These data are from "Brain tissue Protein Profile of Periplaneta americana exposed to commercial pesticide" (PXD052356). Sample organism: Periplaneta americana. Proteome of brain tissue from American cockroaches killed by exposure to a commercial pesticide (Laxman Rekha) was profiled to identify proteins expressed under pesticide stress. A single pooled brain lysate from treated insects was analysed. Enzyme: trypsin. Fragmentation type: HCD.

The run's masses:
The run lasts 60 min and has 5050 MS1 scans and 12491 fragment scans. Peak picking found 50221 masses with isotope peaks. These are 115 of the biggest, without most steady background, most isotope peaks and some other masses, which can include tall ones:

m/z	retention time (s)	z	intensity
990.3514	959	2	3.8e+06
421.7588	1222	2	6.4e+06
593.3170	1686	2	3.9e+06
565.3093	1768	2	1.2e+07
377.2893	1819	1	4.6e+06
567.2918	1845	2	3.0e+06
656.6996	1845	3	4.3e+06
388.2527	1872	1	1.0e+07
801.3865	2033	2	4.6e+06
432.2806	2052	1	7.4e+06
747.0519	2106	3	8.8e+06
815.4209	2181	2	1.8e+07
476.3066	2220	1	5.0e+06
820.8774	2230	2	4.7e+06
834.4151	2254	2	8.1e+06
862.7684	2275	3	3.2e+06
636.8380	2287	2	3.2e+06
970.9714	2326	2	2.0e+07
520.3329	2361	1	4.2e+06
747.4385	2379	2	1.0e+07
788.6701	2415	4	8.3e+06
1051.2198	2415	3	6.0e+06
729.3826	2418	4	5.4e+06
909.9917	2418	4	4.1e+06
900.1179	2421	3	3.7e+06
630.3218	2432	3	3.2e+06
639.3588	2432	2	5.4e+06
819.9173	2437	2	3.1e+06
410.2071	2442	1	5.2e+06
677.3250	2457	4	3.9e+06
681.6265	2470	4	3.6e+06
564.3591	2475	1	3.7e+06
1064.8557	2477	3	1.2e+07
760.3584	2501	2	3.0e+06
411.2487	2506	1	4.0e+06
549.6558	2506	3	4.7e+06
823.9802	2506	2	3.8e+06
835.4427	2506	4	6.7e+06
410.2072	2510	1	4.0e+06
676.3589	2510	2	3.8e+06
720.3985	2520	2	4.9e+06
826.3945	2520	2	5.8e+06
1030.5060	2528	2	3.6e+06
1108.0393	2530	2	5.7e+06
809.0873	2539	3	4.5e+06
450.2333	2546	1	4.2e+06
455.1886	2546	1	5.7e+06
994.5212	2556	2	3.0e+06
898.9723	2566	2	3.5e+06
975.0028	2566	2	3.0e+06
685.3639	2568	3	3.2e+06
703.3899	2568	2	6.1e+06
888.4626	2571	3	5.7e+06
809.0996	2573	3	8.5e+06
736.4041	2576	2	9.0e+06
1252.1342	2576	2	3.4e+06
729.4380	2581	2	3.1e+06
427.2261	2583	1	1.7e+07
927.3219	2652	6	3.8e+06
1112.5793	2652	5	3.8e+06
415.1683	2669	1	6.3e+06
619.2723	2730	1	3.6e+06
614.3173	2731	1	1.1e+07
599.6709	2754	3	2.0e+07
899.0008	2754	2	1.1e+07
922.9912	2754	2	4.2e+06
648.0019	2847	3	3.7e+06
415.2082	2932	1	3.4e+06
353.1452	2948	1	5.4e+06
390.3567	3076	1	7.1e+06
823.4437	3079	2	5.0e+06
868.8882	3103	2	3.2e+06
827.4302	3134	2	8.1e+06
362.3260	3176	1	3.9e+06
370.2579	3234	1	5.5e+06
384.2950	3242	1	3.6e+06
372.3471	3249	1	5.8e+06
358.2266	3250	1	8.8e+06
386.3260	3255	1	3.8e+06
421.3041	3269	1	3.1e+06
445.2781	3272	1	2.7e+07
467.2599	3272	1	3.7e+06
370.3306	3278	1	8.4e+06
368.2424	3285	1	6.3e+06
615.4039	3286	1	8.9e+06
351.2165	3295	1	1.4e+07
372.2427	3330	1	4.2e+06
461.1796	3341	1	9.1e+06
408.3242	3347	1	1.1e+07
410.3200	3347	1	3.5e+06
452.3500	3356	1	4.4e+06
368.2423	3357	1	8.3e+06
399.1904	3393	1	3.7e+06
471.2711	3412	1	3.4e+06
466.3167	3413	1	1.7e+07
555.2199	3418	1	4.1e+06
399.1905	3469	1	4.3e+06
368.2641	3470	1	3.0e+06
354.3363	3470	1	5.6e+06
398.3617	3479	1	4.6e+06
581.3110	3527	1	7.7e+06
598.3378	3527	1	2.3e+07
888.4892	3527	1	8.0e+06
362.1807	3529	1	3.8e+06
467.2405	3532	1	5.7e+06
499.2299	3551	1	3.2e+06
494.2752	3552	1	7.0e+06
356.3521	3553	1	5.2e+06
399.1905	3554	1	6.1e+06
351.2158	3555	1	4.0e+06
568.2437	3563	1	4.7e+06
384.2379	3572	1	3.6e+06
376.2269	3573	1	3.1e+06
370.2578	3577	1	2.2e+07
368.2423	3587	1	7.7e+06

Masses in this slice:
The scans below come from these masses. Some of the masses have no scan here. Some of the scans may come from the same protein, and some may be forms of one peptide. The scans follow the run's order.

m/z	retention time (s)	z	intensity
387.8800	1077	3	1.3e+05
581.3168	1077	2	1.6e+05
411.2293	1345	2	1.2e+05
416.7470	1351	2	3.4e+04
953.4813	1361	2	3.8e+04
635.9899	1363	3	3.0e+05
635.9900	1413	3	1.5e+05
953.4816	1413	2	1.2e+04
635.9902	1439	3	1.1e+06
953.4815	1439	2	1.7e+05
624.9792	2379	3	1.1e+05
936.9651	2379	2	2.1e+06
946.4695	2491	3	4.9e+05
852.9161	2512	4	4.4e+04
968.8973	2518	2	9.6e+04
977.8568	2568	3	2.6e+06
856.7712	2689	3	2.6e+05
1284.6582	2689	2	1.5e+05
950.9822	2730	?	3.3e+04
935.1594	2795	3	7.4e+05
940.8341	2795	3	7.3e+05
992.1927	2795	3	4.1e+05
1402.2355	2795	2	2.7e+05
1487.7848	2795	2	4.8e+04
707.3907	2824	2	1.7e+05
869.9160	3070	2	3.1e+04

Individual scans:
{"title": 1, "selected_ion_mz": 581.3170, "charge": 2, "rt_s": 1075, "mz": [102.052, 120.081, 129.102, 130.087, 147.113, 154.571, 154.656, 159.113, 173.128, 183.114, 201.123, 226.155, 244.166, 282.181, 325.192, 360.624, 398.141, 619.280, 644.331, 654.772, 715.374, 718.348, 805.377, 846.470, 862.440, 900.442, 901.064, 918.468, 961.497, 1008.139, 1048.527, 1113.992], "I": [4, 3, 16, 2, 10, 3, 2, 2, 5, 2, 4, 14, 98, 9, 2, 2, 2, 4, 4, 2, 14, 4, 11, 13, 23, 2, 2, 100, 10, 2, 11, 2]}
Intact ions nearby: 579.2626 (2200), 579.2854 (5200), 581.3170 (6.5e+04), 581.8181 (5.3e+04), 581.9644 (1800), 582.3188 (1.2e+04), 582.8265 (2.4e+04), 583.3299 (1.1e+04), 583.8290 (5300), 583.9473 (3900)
Peptide: ISVFAERDPK
ID confidence: 0.99
Marked peaks: 120.081 is imm(F) | 129.102 is y1-H2O | 130.087 is y1-NH3 | 147.113 is y1 | 173.128 is a2 | 183.114 is b2-H2O | 201.123 is b2 | 226.155 is y2-H2O | 244.166 is y2 | 282.181 is b3-H2O | 644.331 is y5 | 715.374 is y6 | 862.440 is y7 | 918.468 is b8

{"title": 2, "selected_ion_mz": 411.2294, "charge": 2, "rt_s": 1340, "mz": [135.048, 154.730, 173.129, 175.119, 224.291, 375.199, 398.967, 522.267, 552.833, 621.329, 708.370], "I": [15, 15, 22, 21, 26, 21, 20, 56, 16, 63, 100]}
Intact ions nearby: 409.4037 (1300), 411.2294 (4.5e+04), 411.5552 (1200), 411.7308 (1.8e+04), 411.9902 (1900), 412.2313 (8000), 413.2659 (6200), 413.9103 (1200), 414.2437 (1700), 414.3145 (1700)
Peptide: ISVFAER
ID confidence: 0.99
Marked peaks: 173.129 is a2 | 175.119 is y1 | 375.199 is y3 | 522.267 is y4 | 708.370 is y6

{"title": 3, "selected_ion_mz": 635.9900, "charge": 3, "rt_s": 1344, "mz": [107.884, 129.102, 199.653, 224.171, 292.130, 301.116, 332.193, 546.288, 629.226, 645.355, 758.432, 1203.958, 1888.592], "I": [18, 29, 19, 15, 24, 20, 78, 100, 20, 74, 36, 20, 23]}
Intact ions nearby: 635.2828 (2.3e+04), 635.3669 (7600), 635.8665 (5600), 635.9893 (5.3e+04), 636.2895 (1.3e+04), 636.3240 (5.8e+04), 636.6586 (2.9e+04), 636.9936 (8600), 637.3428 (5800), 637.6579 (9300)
Peptide: FKGEVSAEGDQLVVN[Deamidated]GQK
ID confidence: 0.60
Marked peaks: 129.102 is y1-H2O | 301.116 is internal GDQ | 332.193 is y3 | 546.288 is y5 | 645.355 is y6 | 758.432 is y7

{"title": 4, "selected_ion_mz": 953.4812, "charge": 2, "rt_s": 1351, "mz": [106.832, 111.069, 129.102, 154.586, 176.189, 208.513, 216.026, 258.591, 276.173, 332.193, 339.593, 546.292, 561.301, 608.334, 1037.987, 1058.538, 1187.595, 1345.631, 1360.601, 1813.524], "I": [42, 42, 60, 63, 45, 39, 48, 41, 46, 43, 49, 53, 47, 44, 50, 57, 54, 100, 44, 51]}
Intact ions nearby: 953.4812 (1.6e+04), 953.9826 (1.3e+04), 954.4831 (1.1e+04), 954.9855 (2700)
Peptide: FKGEVSAEGDQLVVN[Deamidated]GQK
ID confidence: 0.90
Marked peaks: 129.102 is y1-H2O | 276.173 is b2 | 332.193 is y3 | 546.292 is y5 | 561.301 is b5 | 1058.538 is y10 | 1187.595 is y11

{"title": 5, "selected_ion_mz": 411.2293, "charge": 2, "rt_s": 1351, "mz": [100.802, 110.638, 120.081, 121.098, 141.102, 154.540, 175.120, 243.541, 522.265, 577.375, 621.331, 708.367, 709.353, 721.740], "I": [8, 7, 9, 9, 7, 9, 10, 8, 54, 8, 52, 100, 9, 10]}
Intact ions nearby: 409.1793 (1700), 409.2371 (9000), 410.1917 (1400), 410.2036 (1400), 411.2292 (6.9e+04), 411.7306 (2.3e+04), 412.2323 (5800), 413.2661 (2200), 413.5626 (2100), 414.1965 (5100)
The same precursor as scan 2 and at about the same time. Recurring here: that scan's y1, y4 and y6.
Peptide: ISVFAER
ID confidence: 0.99
Marked peaks: 120.081 is imm(F) | 175.120 is y1 | 522.265 is y4 | 621.331 is y5 | 708.367 is y6

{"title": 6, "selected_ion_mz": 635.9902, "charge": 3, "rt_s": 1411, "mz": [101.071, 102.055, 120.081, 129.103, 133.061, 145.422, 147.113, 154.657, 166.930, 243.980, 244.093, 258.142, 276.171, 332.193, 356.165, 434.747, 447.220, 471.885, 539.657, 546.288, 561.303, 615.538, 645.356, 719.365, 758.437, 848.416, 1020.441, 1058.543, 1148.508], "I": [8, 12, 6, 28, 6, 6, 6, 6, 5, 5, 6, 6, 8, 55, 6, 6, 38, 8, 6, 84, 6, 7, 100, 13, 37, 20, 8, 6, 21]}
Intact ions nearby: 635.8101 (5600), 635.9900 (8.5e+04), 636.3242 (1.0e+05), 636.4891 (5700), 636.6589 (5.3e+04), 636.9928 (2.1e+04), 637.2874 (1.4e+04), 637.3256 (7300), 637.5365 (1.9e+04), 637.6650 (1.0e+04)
The same neutral mass as scan 4, in a different charge state. Recurring here: that scan's b2, b5, y3, y5 and y10.
Peptide: FKGEVSAEGDQLVVN[Deamidated]GQK
ID confidence: 0.98
Marked peaks: 101.071 is imm(Q) | 102.055 is imm(E) | 120.081 is imm(F) | 129.103 is y1-H2O | 147.113 is y1 | 244.093 is internal DQ | 258.142 is y2-NH3 | 276.171 is b2 | 332.193 is y3 | 447.220 is y4 | 546.288 is y5 | 561.303 is b5 | 645.356 is y6 | 719.365 is b7 | 758.437 is y7 | 848.416 is b8 | 1058.543 is y10

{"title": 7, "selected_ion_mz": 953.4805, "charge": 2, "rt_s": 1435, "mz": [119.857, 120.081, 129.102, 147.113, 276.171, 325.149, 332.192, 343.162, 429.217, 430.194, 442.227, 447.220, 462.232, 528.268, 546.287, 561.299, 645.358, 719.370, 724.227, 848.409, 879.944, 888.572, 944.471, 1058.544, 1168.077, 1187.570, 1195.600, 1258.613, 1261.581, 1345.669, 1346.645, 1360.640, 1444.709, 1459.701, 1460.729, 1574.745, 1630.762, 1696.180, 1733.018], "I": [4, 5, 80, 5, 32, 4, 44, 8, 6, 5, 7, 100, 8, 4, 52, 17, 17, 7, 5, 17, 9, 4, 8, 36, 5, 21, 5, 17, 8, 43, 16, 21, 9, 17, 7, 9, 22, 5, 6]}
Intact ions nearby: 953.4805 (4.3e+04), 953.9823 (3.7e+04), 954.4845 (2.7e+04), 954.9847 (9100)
The same precursor as scan 4. Recurring here: scan 4's b2, b5, y3, y5, y10 and y11.
Peptide: FKGEVSAEGDQLVVN[Deamidated]GQK
ID confidence: 0.99
Marked peaks: 120.081 is imm(F) | 129.102 is y1-H2O | 147.113 is y1 | 276.171 is b2 | 332.192 is y3 | 430.194 is y4-NH3 | 447.220 is y4 | 462.232 is b4 | 546.287 is y5 | 561.299 is b5 | 645.358 is y6 | 719.370 is b7 | 848.409 is b8 | 879.944 is y17²⁺ | 944.471 is precursor-H2O²⁺ | 1058.544 is y10 | 1187.570 is y11 | 1258.613 is y12 | 1261.581 is b12 | 1345.669 is y13 | 1444.709 is y14 | 1574.745 is b15 | 1630.762 is y16

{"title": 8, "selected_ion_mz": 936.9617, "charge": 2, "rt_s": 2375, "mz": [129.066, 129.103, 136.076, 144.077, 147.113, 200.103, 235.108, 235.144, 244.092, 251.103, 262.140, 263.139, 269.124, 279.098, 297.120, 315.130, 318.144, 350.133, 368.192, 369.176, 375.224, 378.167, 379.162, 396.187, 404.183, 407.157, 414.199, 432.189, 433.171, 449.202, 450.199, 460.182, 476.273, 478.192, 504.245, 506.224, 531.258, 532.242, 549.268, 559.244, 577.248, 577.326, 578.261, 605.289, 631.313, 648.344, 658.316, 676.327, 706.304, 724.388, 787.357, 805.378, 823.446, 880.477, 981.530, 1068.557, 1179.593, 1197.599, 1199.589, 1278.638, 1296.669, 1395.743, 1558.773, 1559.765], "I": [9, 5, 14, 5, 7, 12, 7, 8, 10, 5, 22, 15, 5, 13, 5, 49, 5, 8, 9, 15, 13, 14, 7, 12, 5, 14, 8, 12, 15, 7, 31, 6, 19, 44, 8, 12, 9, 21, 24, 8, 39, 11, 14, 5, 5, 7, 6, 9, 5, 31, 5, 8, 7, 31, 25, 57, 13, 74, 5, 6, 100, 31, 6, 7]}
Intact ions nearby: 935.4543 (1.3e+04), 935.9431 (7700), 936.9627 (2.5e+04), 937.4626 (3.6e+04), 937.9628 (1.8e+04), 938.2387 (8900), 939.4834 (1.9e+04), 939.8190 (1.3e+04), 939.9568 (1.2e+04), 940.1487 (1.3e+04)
Peptide: AGADYVVESTGVFTTIDK
ID confidence: 0.99
Marked peaks: 129.066 is b2 | 129.103 is y1-H2O | 136.076 is imm(Y) | 147.113 is y1 | 200.103 is b3 | 235.144 is internal YV-CO | 244.092 is internal GAD | 251.103 is internal DY-CO | 262.140 is y2 | 263.139 is internal YV | 279.098 is internal DY | 297.120 is b4-H2O | 315.130 is b4 | 350.133 is internal ADY | 375.224 is y3 | 378.167 is internal DYV | 407.157 is internal GADY | 449.202 is internal ADYV | 450.199 is a5 | 460.182 is b5-H2O | 476.273 is y4 | 478.192 is b5 | 559.244 is b6-H2O | 658.316 is b7-H2O | 676.327 is b7 | 724.388 is y6 | 787.357 is b8-H2O | 805.378 is b8 | 880.477 is y8 | 981.530 is y9 | 1068.557 is y10 | 1179.593 is y11-H2O | 1197.599 is y11 | 1296.669 is y12 | 1395.743 is y13

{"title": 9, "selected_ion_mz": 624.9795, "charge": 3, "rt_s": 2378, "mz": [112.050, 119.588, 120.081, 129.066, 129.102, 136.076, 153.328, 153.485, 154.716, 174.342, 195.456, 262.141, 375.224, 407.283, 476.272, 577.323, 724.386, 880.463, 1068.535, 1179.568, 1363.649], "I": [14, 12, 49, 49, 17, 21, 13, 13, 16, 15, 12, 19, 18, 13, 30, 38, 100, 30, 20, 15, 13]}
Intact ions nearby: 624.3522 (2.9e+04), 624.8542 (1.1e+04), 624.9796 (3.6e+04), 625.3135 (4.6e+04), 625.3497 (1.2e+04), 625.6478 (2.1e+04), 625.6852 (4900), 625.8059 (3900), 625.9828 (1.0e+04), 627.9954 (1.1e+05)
The same neutral mass as scan 8, in a different charge state and at about the same time. The peaks in common include scan 8's b2, y2, y3, y4 and y6.
Peptide: AGADYVVESTGVFTTIDK
ID confidence: 0.90
Marked peaks: 120.081 is imm(F) | 129.066 is b2 | 129.102 is y1-H2O | 136.076 is imm(Y) | 262.141 is y2 | 375.224 is y3 | 476.272 is y4 | 577.323 is y5 | 724.386 is y6

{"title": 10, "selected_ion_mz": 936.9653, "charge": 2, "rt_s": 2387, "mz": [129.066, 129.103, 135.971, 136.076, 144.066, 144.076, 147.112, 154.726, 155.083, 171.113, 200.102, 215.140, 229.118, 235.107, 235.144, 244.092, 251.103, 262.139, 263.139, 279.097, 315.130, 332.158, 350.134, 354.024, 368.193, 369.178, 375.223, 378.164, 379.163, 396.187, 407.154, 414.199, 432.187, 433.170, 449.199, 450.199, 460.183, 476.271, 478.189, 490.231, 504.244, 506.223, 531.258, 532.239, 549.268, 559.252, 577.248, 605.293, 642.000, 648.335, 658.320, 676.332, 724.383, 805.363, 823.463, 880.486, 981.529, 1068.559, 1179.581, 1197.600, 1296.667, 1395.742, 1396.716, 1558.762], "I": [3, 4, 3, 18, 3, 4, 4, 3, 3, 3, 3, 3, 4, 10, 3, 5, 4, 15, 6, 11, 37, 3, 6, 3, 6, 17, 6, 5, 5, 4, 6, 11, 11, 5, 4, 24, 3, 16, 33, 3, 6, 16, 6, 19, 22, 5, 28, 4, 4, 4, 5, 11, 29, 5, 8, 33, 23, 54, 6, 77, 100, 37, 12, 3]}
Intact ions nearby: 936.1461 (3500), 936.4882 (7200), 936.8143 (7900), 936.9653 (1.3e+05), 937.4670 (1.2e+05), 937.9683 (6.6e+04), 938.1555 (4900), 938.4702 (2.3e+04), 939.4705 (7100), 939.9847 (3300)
The same neutral mass as scan 9, in a different charge state and at about the same time. Shared peaks include scan 9's b2, y2, y3, y4 and y6.
Peptide: AGADYVVESTGVFTTIDK
ID confidence: 0.99
Marked peaks: 129.066 is b2 | 129.103 is y1-H2O | 136.076 is imm(Y) | 147.112 is y1 | 200.102 is b3 | 215.140 is internal TI | 229.118 is internal VE | 235.144 is internal YV-CO | 244.092 is internal GAD | 251.103 is internal DY-CO | 262.139 is y2 | 263.139 is internal YV | 279.097 is internal DY | 315.130 is b4 | 350.134 is internal ADY | 375.223 is y3 | 378.164 is internal DYV | 407.154 is internal GADY | 450.199 is a5 | 460.183 is b5-H2O | 476.271 is y4 | 478.189 is b5 | 559.252 is b6-H2O | 648.335 is a7 | 658.320 is b7-H2O | 676.332 is b7 | 724.383 is y6 | 805.363 is b8 | 823.463 is y7 | 880.486 is y8 | 981.529 is y9 | 1068.559 is y10 | 1179.581 is y11-H2O | 1197.600 is y11 | 1296.667 is y12 | 1395.742 is y13

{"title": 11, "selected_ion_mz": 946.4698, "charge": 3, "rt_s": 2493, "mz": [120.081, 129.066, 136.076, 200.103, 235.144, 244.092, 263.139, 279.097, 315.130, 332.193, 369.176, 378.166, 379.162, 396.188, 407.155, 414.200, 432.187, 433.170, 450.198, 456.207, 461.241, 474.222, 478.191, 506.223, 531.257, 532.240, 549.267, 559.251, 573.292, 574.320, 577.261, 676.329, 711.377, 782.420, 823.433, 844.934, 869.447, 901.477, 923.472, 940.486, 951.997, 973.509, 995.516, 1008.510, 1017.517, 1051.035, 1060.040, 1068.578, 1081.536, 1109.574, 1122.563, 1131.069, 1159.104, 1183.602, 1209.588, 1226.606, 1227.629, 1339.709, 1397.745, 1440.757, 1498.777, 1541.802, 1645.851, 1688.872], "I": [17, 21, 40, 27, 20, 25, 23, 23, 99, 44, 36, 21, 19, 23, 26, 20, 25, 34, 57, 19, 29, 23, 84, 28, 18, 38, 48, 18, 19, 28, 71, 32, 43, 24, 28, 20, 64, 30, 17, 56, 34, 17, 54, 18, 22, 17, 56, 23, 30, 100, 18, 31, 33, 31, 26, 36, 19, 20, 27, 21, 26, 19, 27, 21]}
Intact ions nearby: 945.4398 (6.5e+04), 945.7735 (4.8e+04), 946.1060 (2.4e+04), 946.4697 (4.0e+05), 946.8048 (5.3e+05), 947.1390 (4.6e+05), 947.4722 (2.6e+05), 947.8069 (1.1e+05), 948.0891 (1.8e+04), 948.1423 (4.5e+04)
Peptide: none found

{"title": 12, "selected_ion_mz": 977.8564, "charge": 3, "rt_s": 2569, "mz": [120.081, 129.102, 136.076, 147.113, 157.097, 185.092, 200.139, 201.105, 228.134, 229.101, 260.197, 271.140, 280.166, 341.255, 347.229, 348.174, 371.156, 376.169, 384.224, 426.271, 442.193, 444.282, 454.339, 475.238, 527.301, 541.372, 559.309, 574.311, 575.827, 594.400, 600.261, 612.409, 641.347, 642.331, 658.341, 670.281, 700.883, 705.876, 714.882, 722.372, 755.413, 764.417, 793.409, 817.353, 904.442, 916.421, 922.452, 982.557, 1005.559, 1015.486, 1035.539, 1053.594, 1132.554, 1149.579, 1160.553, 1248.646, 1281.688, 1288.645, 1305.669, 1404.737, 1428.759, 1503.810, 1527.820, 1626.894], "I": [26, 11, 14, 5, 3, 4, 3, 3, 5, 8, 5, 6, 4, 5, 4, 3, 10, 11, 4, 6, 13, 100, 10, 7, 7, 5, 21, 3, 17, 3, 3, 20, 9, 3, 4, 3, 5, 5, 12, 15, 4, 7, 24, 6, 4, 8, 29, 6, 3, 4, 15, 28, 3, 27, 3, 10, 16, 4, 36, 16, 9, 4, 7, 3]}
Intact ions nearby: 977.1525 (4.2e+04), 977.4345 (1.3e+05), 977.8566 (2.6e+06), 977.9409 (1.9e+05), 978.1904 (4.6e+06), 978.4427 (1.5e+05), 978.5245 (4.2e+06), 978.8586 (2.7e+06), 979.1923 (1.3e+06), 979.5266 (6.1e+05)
Peptide: KVIISAPSADAPMFVVGVNLEAYDPSLK
ID confidence: 0.99
Marked peaks: 120.081 is imm(F) | 129.102 is y1-H2O | 136.076 is imm(Y) | 147.113 is y1 | 157.097 is internal VG | 185.092 is internal PS | 200.139 is internal NL-CO | 201.105 is internal PM-CO | 228.134 is internal NL | 229.101 is internal PM | 260.197 is y2 | 271.140 is internal GVN | 341.255 is b3 | 347.229 is y3 | 371.156 is internal PSAD | 376.169 is internal PMF | 384.224 is internal GVNL | 426.271 is y4-H2O | 442.193 is internal PSADA | 444.282 is y4 | 454.339 is b4 | 475.238 is internal PMFV | 527.301 is b11²⁺ | 541.372 is b5 | 559.309 is y5 | 575.827 is b12²⁺ | 594.400 is b6-H2O | 612.409 is b6 | 641.347 is b13²⁺ | 705.876 is b14-H2O²⁺ | 714.882 is b14²⁺ | 722.372 is y6 | 755.413 is b15-H2O²⁺ | 764.417 is b15²⁺ | 793.409 is y7 | 904.442 is y8-H2O | 922.452 is y8 | 982.557 is b10 | 1005.559 is b20²⁺ | 1035.539 is y9 | 1053.594 is b11 | 1132.554 is y10-NH3 | 1149.579 is y10 | 1248.646 is y11 | 1281.688 is b13 | 1288.645 is y12-NH3 | 1305.669 is y12 | 1404.737 is y13 | 1428.759 is b14 | 1503.810 is y14 | 1527.820 is b15 | 1626.894 is b16

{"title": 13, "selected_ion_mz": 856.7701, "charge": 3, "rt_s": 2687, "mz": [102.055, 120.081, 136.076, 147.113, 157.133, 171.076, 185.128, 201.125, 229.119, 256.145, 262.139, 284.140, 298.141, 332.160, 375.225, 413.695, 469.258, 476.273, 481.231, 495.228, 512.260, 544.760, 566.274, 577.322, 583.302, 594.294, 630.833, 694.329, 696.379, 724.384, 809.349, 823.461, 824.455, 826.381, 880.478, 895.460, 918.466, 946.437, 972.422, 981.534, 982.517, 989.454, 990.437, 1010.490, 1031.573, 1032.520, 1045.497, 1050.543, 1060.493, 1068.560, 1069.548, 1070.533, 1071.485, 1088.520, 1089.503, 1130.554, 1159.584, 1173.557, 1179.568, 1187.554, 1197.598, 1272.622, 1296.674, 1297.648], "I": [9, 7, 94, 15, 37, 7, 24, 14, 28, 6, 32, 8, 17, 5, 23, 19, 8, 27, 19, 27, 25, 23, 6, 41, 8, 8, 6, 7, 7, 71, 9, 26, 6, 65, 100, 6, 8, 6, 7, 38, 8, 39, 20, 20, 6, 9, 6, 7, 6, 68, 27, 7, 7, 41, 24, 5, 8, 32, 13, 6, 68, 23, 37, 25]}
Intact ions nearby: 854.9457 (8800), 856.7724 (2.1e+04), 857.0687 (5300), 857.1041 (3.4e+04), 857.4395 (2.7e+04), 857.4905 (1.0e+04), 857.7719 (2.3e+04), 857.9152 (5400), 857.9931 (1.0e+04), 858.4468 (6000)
Against scan 9, the neutral mass is about 695.37 Da heavier. The peaks in common include that scan's y2, y3, y4, y5 and y6. Shifted by that mass: that scan's b2 to 824.455 (b8 here).
Peptide: AIPWGK[Carbamyl]AGADYVVESTGVFTTIDK
ID confidence: 0.90
Marked peaks: 102.055 is imm(E) | 120.081 is imm(F) | 136.076 is imm(Y) | 147.113 is y1 | 157.133 is a2 | 185.128 is b2 | 201.125 is internal VE-CO | 229.119 is internal VE | 256.145 is internal PW-CO | 262.139 is y2 | 284.140 is internal PW | 375.225 is y3 | 476.273 is y4 | 512.260 is internal PWGK[Carbamyl] | 577.322 is y5 | 583.302 is internal PWGK[Carbamyl]A | 696.379 is b6 | 724.384 is y6 | 823.461 is y7 | 824.455 is b8 | 880.478 is y8 | 981.534 is y9 | 982.517 is a10 | 1010.490 is b10 | 1050.543 is y10-H2O | 1068.560 is y10 | 1088.520 is b21-H2O²⁺ | 1173.557 is b11 | 1179.568 is y11-H2O | 1197.598 is y11 | 1272.622 is b12 | 1296.674 is y12

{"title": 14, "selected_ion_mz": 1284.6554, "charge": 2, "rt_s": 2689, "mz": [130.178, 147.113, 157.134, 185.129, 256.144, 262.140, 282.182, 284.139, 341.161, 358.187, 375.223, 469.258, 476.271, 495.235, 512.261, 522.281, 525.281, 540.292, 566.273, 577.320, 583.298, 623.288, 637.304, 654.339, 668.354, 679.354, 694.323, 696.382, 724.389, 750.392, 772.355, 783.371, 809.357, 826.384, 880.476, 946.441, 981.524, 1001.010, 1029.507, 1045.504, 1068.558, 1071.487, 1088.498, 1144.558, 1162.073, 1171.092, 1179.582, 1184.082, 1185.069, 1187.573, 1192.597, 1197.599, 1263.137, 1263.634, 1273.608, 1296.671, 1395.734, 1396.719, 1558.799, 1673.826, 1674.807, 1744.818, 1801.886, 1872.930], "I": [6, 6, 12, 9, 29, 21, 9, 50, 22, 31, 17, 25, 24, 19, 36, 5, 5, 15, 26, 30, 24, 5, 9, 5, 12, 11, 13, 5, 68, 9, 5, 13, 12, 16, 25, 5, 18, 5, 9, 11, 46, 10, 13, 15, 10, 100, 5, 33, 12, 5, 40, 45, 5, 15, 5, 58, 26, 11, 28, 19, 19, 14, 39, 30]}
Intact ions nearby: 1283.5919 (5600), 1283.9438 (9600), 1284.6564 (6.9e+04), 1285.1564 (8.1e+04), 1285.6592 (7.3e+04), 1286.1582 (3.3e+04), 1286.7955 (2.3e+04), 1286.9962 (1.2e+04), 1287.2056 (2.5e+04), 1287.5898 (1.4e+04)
The same neutral mass as scan 13, at another charge and at about the same time. Recurring here: that scan's y4, y5, y6, y8, y9, y10, y11 and y12.
Peptide: AIPWGK[Carbamyl]AGADYVVESTGVFTTIDK
ID confidence: 0.90
Marked peaks: 147.113 is y1 | 157.134 is a2 | 185.129 is b2 | 256.144 is internal PW-CO | 262.140 is y2 | 282.182 is b3 | 284.139 is internal PW | 341.161 is internal PWG | 375.223 is y3 | 476.271 is y4 | 512.261 is internal PWGK[Carbamyl] | 525.281 is b5 | 577.320 is y5 | 583.298 is internal PWGK[Carbamyl]A | 679.354 is b6-NH3 | 696.382 is b6 | 724.389 is y6 | 750.392 is b7-NH3 | 880.476 is y8 | 981.524 is y9 | 1068.558 is y10 | 1179.582 is y11-H2O | 1184.082 is y22-NH3²⁺ | 1192.597 is y22²⁺ | 1197.599 is y11 | 1296.671 is y12 | 1395.734 is y13 | 1558.799 is y14 | 1673.826 is y15 | 1801.886 is y17 | 1872.930 is y18

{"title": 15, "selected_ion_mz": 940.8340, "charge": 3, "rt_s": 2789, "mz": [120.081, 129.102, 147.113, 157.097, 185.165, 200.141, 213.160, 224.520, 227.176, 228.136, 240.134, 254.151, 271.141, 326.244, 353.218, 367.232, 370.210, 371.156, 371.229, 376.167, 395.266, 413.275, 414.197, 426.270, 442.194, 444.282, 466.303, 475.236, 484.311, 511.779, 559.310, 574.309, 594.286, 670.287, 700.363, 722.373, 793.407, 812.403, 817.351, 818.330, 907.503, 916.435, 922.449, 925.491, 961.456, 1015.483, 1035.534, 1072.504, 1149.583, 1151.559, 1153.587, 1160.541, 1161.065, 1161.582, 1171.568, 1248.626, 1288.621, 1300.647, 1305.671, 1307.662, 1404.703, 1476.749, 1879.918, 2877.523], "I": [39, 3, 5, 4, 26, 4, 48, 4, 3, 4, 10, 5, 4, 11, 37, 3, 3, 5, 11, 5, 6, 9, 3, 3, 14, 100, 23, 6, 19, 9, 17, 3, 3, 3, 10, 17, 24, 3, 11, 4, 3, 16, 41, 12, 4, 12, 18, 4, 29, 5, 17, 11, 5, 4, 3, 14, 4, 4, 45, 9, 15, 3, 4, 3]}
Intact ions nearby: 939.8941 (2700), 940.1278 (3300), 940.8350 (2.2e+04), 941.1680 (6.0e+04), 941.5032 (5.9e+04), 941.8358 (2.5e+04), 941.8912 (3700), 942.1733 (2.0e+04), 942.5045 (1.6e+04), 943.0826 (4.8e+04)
Peptide: VIISAPSADAPM[Oxidation]FVVGVNLEAYDPSLK picked at isotope +1
ID confidence: 0.90
Marked peaks: 120.081 is imm(F) | 129.102 is y1-H2O | 147.113 is y1 | 157.097 is internal VG | 185.165 is a2 | 200.141 is internal NL-CO | 213.160 is b2 | 227.176 is internal II | 228.136 is internal NL | 271.141 is internal GVN | 326.244 is b3 | 370.210 is internal VGVN | 371.156 is internal PSAD | 395.266 is b4-H2O | 413.275 is b4 | 426.270 is y4-H2O | 442.194 is internal PSADA | 444.282 is y4 | 466.303 is b5-H2O | 484.311 is b5 | 559.310 is y5 | 722.373 is y6 | 793.407 is y7 | 907.503 is b10-H2O | 922.449 is y8 | 925.491 is b10 | 1035.534 is y9 | 1149.583 is y10 | 1151.559 is b12-H2O | 1305.671 is y12

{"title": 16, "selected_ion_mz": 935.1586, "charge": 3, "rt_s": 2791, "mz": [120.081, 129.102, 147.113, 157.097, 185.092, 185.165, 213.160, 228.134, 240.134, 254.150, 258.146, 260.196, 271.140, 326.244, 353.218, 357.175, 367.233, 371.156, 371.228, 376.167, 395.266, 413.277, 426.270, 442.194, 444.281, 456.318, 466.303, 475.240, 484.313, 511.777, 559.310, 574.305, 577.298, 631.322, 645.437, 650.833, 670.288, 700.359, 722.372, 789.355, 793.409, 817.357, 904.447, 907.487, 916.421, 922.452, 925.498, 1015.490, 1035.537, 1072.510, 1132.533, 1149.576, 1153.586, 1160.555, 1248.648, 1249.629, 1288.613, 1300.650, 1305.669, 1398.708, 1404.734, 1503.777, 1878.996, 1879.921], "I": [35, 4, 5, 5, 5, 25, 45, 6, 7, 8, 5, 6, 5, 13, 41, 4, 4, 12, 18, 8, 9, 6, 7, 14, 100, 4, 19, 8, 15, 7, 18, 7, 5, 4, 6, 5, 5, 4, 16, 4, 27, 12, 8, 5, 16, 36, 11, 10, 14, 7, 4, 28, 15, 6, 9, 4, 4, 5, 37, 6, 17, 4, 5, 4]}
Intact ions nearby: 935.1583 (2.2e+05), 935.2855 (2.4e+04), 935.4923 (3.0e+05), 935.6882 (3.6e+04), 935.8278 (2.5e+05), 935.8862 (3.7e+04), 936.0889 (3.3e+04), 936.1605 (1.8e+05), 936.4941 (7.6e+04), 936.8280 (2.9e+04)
Against scan 12, this peptide measures about 128.09 Da lighter. The peaks in common include scan 12's y6, y7, y8, y9, y10, y11, y12 and y13. Shifted by that mass: scan 12's b3 to 213.160 (b2 here), b4 to 326.244 (b3 here), b5 to 413.277 (b4 here), b6 to 484.313 (b5 here), b11 to 925.498 (b10 here).
Peptide: VIISAPSADAPMFVVGVNLEAYDPSLK
ID confidence: 0.99
Marked peaks: 120.081 is imm(F) | 129.102 is y1-H2O | 147.113 is y1 | 157.097 is internal VG | 185.092 is internal PS | 185.165 is a2 | 213.160 is b2 | 228.134 is internal NL | 260.196 is y2 | 271.140 is internal GVN | 326.244 is b3 | 357.175 is internal NLE | 371.156 is internal PSAD | 376.167 is internal PMF | 395.266 is b4-H2O | 413.277 is b4 | 426.270 is y4-H2O | 442.194 is internal PSADA | 444.281 is y4 | 456.318 is a5 | 466.303 is b5-H2O | 475.240 is internal PMFV | 484.313 is b5 | 559.310 is y5 | 574.305 is internal PMFVV | 631.322 is internal PMFVVG | 722.372 is y6 | 793.409 is y7 | 904.447 is y8-H2O | 907.487 is b10-H2O | 922.452 is y8 | 925.498 is b10 | 1035.537 is y9 | 1149.576 is y10 | 1153.586 is b12 | 1248.648 is y11 | 1300.650 is b13 | 1305.669 is y12 | 1404.734 is y13

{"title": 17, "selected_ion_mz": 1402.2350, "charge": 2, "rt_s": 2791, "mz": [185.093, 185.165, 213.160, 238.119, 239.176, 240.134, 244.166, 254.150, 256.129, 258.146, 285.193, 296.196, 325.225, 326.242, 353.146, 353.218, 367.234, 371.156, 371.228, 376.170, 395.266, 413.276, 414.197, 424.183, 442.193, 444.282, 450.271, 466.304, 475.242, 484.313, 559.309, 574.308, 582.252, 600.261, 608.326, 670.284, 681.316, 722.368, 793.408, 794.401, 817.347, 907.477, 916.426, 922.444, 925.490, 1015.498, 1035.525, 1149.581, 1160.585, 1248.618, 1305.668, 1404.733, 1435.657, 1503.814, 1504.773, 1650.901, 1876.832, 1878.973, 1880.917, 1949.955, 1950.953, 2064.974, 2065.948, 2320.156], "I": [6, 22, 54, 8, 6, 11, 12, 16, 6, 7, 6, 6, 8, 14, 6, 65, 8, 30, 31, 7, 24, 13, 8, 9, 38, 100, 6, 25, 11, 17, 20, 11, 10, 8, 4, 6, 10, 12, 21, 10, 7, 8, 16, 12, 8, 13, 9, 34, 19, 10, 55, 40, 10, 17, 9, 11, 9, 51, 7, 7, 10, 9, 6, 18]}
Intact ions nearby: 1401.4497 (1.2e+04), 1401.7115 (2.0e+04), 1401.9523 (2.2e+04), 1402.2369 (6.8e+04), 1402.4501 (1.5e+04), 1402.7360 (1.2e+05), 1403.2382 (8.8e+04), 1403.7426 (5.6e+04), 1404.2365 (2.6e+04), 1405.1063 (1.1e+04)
Same neutral mass as scan 16, in a different charge state and at about the same time. Shared peaks include scan 16's y5, y6, y7, y8, y9, y10, y12 and y13.
Peptide: VIISAPSADAPMFVVGVNLEAYDPSLK
ID confidence: 0.99
Marked peaks: 185.093 is internal PS | 185.165 is a2 | 213.160 is b2 | 238.119 is internal SAP-H2O | 256.129 is internal SAP | 326.242 is b3 | 371.156 is internal PSAD | 376.170 is internal PMF | 395.266 is b4-H2O | 413.276 is b4 | 442.193 is internal PSADA | 444.282 is y4 | 466.304 is b5-H2O | 484.313 is b5 | 559.309 is y5 | 574.308 is internal PMFVV | 722.368 is y6 | 793.408 is y7 | 907.477 is b10-H2O | 922.444 is y8 | 925.490 is b10 | 1035.525 is y9 | 1149.581 is y10 | 1160.585 is y22²⁺ | 1305.668 is y12 | 1404.733 is y13 | 1503.814 is y14 | 1878.973 is y17 | 2320.156 is y22

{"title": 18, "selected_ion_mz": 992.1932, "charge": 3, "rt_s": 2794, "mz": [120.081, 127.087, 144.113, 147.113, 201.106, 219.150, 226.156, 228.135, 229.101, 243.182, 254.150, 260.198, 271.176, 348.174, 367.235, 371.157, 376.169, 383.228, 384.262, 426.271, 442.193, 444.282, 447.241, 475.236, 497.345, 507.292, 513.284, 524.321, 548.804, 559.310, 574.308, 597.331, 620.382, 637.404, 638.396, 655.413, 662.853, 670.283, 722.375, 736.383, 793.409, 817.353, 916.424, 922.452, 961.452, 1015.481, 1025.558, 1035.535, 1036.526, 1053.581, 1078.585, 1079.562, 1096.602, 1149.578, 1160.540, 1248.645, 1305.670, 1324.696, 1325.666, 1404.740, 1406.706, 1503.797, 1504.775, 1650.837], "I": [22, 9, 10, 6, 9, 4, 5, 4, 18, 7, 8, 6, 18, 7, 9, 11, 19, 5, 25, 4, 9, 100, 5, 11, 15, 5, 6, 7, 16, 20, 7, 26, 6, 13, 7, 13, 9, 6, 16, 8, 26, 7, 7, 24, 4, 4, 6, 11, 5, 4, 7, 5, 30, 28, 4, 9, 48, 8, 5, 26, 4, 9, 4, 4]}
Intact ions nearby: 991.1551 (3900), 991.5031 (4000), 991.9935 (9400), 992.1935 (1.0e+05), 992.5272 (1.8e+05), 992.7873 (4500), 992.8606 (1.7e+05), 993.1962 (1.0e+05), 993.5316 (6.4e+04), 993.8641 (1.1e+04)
Compared with scan 12, the neutral mass is about 43.01 Da heavier. The peaks in common include that scan's y7, y8, y9, y10, y11, y12, y13 and y14. Shifted by that mass: scan 12's b3 to 384.262, b4 to 497.345, b6 to 655.413, b10 to 1025.558, b11 to 1096.602.
Peptide: [Carbamyl]-KVIISAPSADAPMFVVGVNLEAYDPSLK
ID confidence: 0.85
Not ruled out: K[Carbamyl]VIISAPSADAPMFVVGVNLEAYDPSLK (prob. 0.05)
Positional isomers that this scan does not fully resolve.
Marked peaks for the leading candidate: 120.081 is imm(F) | 127.087 is b2-H2O²⁺ | 144.113 is a1 | 147.113 is y1 | 201.106 is internal PM-CO | 228.135 is internal NL | 229.101 is internal PM | 243.182 is a2 | 254.150 is b2-NH3 | 260.198 is y2 | 271.176 is b2 | 367.235 is b3-NH3 | 371.157 is internal PSAD | 376.169 is internal PMF | 384.262 is b3 | 426.271 is y4-H2O | 442.193 is internal PSADA | 444.282 is y4 | 475.236 is internal PMFV | 497.345 is b4 | 513.284 is b10²⁺ | 548.804 is b11²⁺ | 559.310 is y5 | 574.308 is internal PMFVV | 597.331 is b12²⁺ | 637.404 is b6-H2O | 655.413 is b6 | 662.853 is b13²⁺ | 722.375 is y6 | 736.383 is b14²⁺ | 793.409 is y7 | 922.452 is y8 | 1025.558 is b10 | 1035.535 is y9 | 1078.585 is b11-H2O | 1079.562 is b11-NH3 | 1096.602 is b11 | 1149.578 is y10 | 1248.645 is y11 | 1305.670 is y12 | 1324.696 is b13 | 1404.740 is y13 | 1503.797 is y14

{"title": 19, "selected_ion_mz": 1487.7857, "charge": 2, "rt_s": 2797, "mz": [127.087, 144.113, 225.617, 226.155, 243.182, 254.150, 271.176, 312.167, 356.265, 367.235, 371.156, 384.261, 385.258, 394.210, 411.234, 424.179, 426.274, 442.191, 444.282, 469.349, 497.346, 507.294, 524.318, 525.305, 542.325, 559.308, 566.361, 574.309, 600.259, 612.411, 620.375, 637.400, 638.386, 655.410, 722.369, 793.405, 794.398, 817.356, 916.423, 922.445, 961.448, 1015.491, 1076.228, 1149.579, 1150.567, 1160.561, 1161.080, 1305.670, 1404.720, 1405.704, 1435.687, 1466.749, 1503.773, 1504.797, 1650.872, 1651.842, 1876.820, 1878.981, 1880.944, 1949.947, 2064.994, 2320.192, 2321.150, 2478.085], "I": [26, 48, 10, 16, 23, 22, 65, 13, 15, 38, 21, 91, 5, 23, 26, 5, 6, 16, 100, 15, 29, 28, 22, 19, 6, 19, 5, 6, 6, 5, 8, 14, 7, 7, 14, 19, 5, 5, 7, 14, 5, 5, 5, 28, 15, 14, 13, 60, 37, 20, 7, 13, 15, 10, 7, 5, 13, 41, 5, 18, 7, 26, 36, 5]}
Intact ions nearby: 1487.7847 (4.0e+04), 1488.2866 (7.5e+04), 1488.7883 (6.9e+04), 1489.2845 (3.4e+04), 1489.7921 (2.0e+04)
The same neutral mass as scan 18, at another charge and at about the same time. A modification may sit on another residue here, which would move the fragments between the two sites. Recurring here: scan 18's y4, y5, y6, y7, y8, y10, y12 and y13.
Peptide: K[Carbamyl]VIISAPSADAPMFVVGVNLEAYDPSLK
ID confidence: 0.90
Marked peaks: 144.113 is a1 | 243.182 is a2 | 254.150 is b2-NH3 | 271.176 is b2 | 356.265 is a3 | 367.235 is b3-NH3 | 371.156 is internal PSAD | 384.261 is b3 | 426.274 is y4-H2O | 442.191 is internal PSADA | 444.282 is y4 | 469.349 is a4 | 497.346 is b4 | 559.308 is y5 | 566.361 is b5-H2O | 574.309 is internal PMFVV | 637.400 is b6-H2O | 638.386 is b6-NH3 | 655.410 is b6 | 722.369 is y6 | 793.405 is y7 | 922.445 is y8 | 1149.579 is y10 | 1160.561 is y22²⁺ | 1305.670 is y12 | 1404.720 is y13 | 1405.704 is b27-H2O²⁺ | 1650.872 is y15 | 1878.981 is y17 | 2064.994 is y19 | 2320.192 is y22

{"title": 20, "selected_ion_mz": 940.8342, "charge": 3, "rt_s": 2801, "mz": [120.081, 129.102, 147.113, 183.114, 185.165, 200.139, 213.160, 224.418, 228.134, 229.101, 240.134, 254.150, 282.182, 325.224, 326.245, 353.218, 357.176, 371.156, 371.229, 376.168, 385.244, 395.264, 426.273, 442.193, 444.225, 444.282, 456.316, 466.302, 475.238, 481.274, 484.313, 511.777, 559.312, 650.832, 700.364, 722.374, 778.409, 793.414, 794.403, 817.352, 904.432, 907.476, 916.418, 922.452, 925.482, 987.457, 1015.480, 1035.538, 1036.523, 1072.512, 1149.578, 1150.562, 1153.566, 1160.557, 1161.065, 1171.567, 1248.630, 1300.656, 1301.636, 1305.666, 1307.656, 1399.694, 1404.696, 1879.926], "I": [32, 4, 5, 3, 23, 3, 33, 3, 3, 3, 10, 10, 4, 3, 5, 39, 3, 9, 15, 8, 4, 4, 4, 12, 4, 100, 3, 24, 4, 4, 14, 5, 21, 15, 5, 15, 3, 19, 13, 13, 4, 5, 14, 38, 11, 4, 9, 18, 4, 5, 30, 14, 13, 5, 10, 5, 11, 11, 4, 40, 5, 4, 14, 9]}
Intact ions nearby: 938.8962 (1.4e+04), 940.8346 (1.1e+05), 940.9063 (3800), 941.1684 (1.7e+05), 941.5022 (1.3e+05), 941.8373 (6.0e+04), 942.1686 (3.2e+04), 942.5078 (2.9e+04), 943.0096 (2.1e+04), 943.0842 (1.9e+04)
Peptide: VIISAPSADAPM[Oxidation]FVVGVNLEAYDPSLK picked at isotope +1
ID confidence: 0.90
Marked peaks: 120.081 is imm(F) | 129.102 is y1-H2O | 147.113 is y1 | 185.165 is a2 | 200.139 is internal NL-CO | 213.160 is b2 | 228.134 is internal NL | 326.245 is b3 | 357.176 is internal NLE | 371.156 is internal PSAD | 385.244 is internal IISA | 395.264 is b4-H2O | 426.273 is y4-H2O | 442.193 is internal PSADA | 444.282 is y4 | 456.316 is a5 | 466.302 is b5-H2O | 484.313 is b5 | 559.312 is y5 | 722.374 is y6 | 793.414 is y7 | 904.432 is y8-H2O | 922.452 is y8 | 1035.538 is y9 | 1149.578 is y10 | 1305.666 is y12

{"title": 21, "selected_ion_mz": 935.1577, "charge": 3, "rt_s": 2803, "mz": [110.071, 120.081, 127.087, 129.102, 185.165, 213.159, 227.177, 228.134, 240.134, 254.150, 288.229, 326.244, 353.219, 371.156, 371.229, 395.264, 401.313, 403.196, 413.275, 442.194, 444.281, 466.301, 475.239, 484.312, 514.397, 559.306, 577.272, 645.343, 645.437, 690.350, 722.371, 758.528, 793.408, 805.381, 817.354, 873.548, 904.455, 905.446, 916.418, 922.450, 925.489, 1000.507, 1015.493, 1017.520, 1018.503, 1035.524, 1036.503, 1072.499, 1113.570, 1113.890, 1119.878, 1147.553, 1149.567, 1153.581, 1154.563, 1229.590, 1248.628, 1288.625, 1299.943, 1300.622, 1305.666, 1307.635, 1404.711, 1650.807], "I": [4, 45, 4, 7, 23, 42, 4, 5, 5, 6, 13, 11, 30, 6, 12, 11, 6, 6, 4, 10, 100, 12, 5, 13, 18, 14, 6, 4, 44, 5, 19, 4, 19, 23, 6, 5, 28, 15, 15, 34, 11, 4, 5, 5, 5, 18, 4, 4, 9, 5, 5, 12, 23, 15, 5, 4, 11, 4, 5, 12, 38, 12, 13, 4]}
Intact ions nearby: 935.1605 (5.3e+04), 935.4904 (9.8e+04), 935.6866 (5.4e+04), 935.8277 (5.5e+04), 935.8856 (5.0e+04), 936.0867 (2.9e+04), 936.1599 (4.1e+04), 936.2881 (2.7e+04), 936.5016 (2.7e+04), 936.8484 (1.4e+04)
Same precursor as scan 16 and at about the same time. Shared peaks include that scan's y5, y6, y7, y8, y9, y10, y11 and y12.
Peptide: VIISAPSADAPMFVVGVNLEAYDPSLK
ID confidence: 0.99
Marked peaks: 120.081 is imm(F) | 129.102 is y1-H2O | 185.165 is a2 | 213.159 is b2 | 227.177 is internal II | 228.134 is internal NL | 326.244 is b3 | 371.156 is internal PSAD | 395.264 is b4-H2O | 413.275 is b4 | 442.194 is internal PSADA | 444.281 is y4 | 466.301 is b5-H2O | 475.239 is internal PMFV | 484.312 is b5 | 559.306 is y5 | 722.371 is y6 | 793.408 is y7 | 922.450 is y8 | 925.489 is b10 | 1017.520 is y9-H2O | 1018.503 is y9-NH3 | 1035.524 is y9 | 1149.567 is y10 | 1153.581 is b12 | 1248.628 is y11 | 1288.625 is y12-NH3 | 1305.666 is y12

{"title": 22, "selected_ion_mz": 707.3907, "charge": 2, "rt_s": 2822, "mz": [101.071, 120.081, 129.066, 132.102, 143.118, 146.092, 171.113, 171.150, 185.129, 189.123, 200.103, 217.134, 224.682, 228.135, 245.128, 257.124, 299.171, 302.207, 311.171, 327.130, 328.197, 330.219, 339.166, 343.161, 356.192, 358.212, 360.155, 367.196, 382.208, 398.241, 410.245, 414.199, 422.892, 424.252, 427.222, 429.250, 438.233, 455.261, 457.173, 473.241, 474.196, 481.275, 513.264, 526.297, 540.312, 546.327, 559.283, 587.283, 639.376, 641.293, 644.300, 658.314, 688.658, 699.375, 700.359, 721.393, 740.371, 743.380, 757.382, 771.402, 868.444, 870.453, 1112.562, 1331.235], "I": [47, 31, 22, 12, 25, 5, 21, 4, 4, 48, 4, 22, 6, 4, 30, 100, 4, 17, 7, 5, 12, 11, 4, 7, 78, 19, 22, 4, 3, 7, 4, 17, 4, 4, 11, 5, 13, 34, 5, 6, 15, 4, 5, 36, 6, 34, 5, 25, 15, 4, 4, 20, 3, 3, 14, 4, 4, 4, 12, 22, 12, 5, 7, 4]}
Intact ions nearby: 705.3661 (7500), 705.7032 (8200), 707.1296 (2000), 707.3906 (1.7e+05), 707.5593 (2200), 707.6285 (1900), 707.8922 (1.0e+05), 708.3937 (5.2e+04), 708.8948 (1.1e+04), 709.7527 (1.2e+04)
Peptide: GAQVVAINDPFIGL
ID confidence: 0.99
Marked peaks: 101.071 is a2 | 120.081 is imm(F) | 129.066 is b2 | 132.102 is y1 | 171.113 is y2-H2O | 185.129 is internal AI | 189.123 is y2 | 200.103 is internal AQ | 217.134 is internal PF-CO | 228.135 is internal QV | 245.128 is internal PF | 257.124 is b3 | 299.171 is internal AQV | 302.207 is y3 | 327.130 is internal NDP | 328.197 is a4 | 339.166 is b4-NH3 | 343.161 is internal IND | 356.192 is b4 | 358.212 is internal PFI | 360.155 is internal DPF | 398.241 is internal AQVV | 414.199 is internal AIND | 438.233 is b5-NH3 | 455.261 is b5 | 473.241 is internal DPFI | 474.196 is internal NDPF | 526.297 is b6 | 546.327 is y5 | 639.376 is b7 | 757.382 is y7-H2O | 868.444 is b9 | 1112.562 is b11

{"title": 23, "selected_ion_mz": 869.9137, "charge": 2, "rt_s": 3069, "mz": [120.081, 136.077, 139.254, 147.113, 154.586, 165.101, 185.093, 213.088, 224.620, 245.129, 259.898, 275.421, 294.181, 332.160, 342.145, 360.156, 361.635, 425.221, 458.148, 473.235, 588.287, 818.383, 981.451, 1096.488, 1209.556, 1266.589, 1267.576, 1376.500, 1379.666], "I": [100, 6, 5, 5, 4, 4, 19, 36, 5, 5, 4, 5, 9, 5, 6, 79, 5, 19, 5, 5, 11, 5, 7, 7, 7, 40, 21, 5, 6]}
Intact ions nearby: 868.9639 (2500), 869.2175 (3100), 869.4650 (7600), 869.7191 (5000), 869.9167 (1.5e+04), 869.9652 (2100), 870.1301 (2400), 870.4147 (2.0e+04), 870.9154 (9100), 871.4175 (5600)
Peptide: DPFIGLDYMVYMFK
ID confidence: 0.99
Marked peaks: 120.081 is imm(F) | 136.077 is imm(Y) | 147.113 is y1 | 185.093 is a2 | 213.088 is b2 | 245.129 is internal PF | 294.181 is y2 | 332.160 is a3 | 342.145 is b3-H2O | 360.156 is b3 | 425.221 is y3 | 473.235 is b4 | 588.287 is y4 | 818.383 is y6 | 981.451 is y7 | 1096.488 is y8 | 1209.556 is y9 | 1266.589 is y10 | 1379.666 is y11

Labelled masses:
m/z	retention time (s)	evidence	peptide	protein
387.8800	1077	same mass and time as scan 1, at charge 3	ISVFAERDPK	Glyceraldehyde-3-phosphate dehydrogenase (A0A2P0XIG5)
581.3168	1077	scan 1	ISVFAERDPK	Glyceraldehyde-3-phosphate dehydrogenase (A0A2P0XIG5)
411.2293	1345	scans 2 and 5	ISVFAER	Glyceraldehyde-3-phosphate dehydrogenase (A0A2P0XIG5)
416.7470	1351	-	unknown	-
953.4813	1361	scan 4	FKGEVSAEGDQLVVN[Deamidated]GQK	Glyceraldehyde-3-phosphate dehydrogenase (A0A2P0XIG5)
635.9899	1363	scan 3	FKGEVSAEGDQLVVN[Deamidated]GQK (uncertain)	Glyceraldehyde-3-phosphate dehydrogenase (A0A2P0XIG5), if the peptide is right
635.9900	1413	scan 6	FKGEVSAEGDQLVVN[Deamidated]GQK	Glyceraldehyde-3-phosphate dehydrogenase (A0A2P0XIG5)
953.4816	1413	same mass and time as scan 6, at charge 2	FKGEVSAEGDQLVVN[Deamidated]GQK	Glyceraldehyde-3-phosphate dehydrogenase (A0A2P0XIG5)
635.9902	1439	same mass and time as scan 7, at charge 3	FKGEVSAEGDQLVVN[Deamidated]GQK	Glyceraldehyde-3-phosphate dehydrogenase (A0A2P0XIG5)
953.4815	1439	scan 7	FKGEVSAEGDQLVVN[Deamidated]GQK	Glyceraldehyde-3-phosphate dehydrogenase (A0A2P0XIG5)
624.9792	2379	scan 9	AGADYVVESTGVFTTIDK	Glyceraldehyde-3-phosphate dehydrogenase (A0A2P0XIG5)
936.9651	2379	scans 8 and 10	AGADYVVESTGVFTTIDK	Glyceraldehyde-3-phosphate dehydrogenase (A0A2P0XIG5)
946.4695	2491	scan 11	unknown	-
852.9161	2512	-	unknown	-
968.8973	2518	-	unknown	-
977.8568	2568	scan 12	KVIISAPSADAPMFVVGVNLEAYDPSLK	Glyceraldehyde-3-phosphate dehydrogenase (A0A2P0XIG5)
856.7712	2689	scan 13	AIPWGK[Carbamyl]AGADYVVESTGVFTTIDK	Glyceraldehyde-3-phosphate dehydrogenase (A0A2P0XIG5)
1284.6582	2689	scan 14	AIPWGK[Carbamyl]AGADYVVESTGVFTTIDK	Glyceraldehyde-3-phosphate dehydrogenase (A0A2P0XIG5)
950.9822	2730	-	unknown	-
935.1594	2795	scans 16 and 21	VIISAPSADAPMFVVGVNLEAYDPSLK	Glyceraldehyde-3-phosphate dehydrogenase (A0A2P0XIG5)
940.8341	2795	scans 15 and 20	VIISAPSADAPM[Oxidation]FVVGVNLEAYDPSLK picked at isotope +1	Glyceraldehyde-3-phosphate dehydrogenase (A0A2P0XIG5)
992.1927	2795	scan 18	[Carbamyl]-KVIISAPSADAPMFVVGVNLEAYDPSLK (site uncertain)	Glyceraldehyde-3-phosphate dehydrogenase (A0A2P0XIG5)
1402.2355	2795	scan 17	VIISAPSADAPMFVVGVNLEAYDPSLK	Glyceraldehyde-3-phosphate dehydrogenase (A0A2P0XIG5)
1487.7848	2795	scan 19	K[Carbamyl]VIISAPSADAPMFVVGVNLEAYDPSLK	Glyceraldehyde-3-phosphate dehydrogenase (A0A2P0XIG5)
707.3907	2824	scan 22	GAQVVAINDPFIGL	Glyceraldehyde-3-phosphate dehydrogenase (A0A2P0XIG5)
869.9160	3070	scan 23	DPFIGLDYMVYMFK	Glyceraldehyde-3-phosphate dehydrogenase (A0A2P0XIG5)

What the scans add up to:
- Scans 1, 2, 4, 5, 6, 7, 8, 9, 10, 12, 13, 14, 15, 16, 17, 18, 19, 20, 21, 22 and 23: 9 peptides of Glyceraldehyde-3-phosphate dehydrogenase (A0A2P0XIG5). These scans cover residues 24-45, 53-104 and 115-142 of its 332 residues. Scan 3 may belong here too.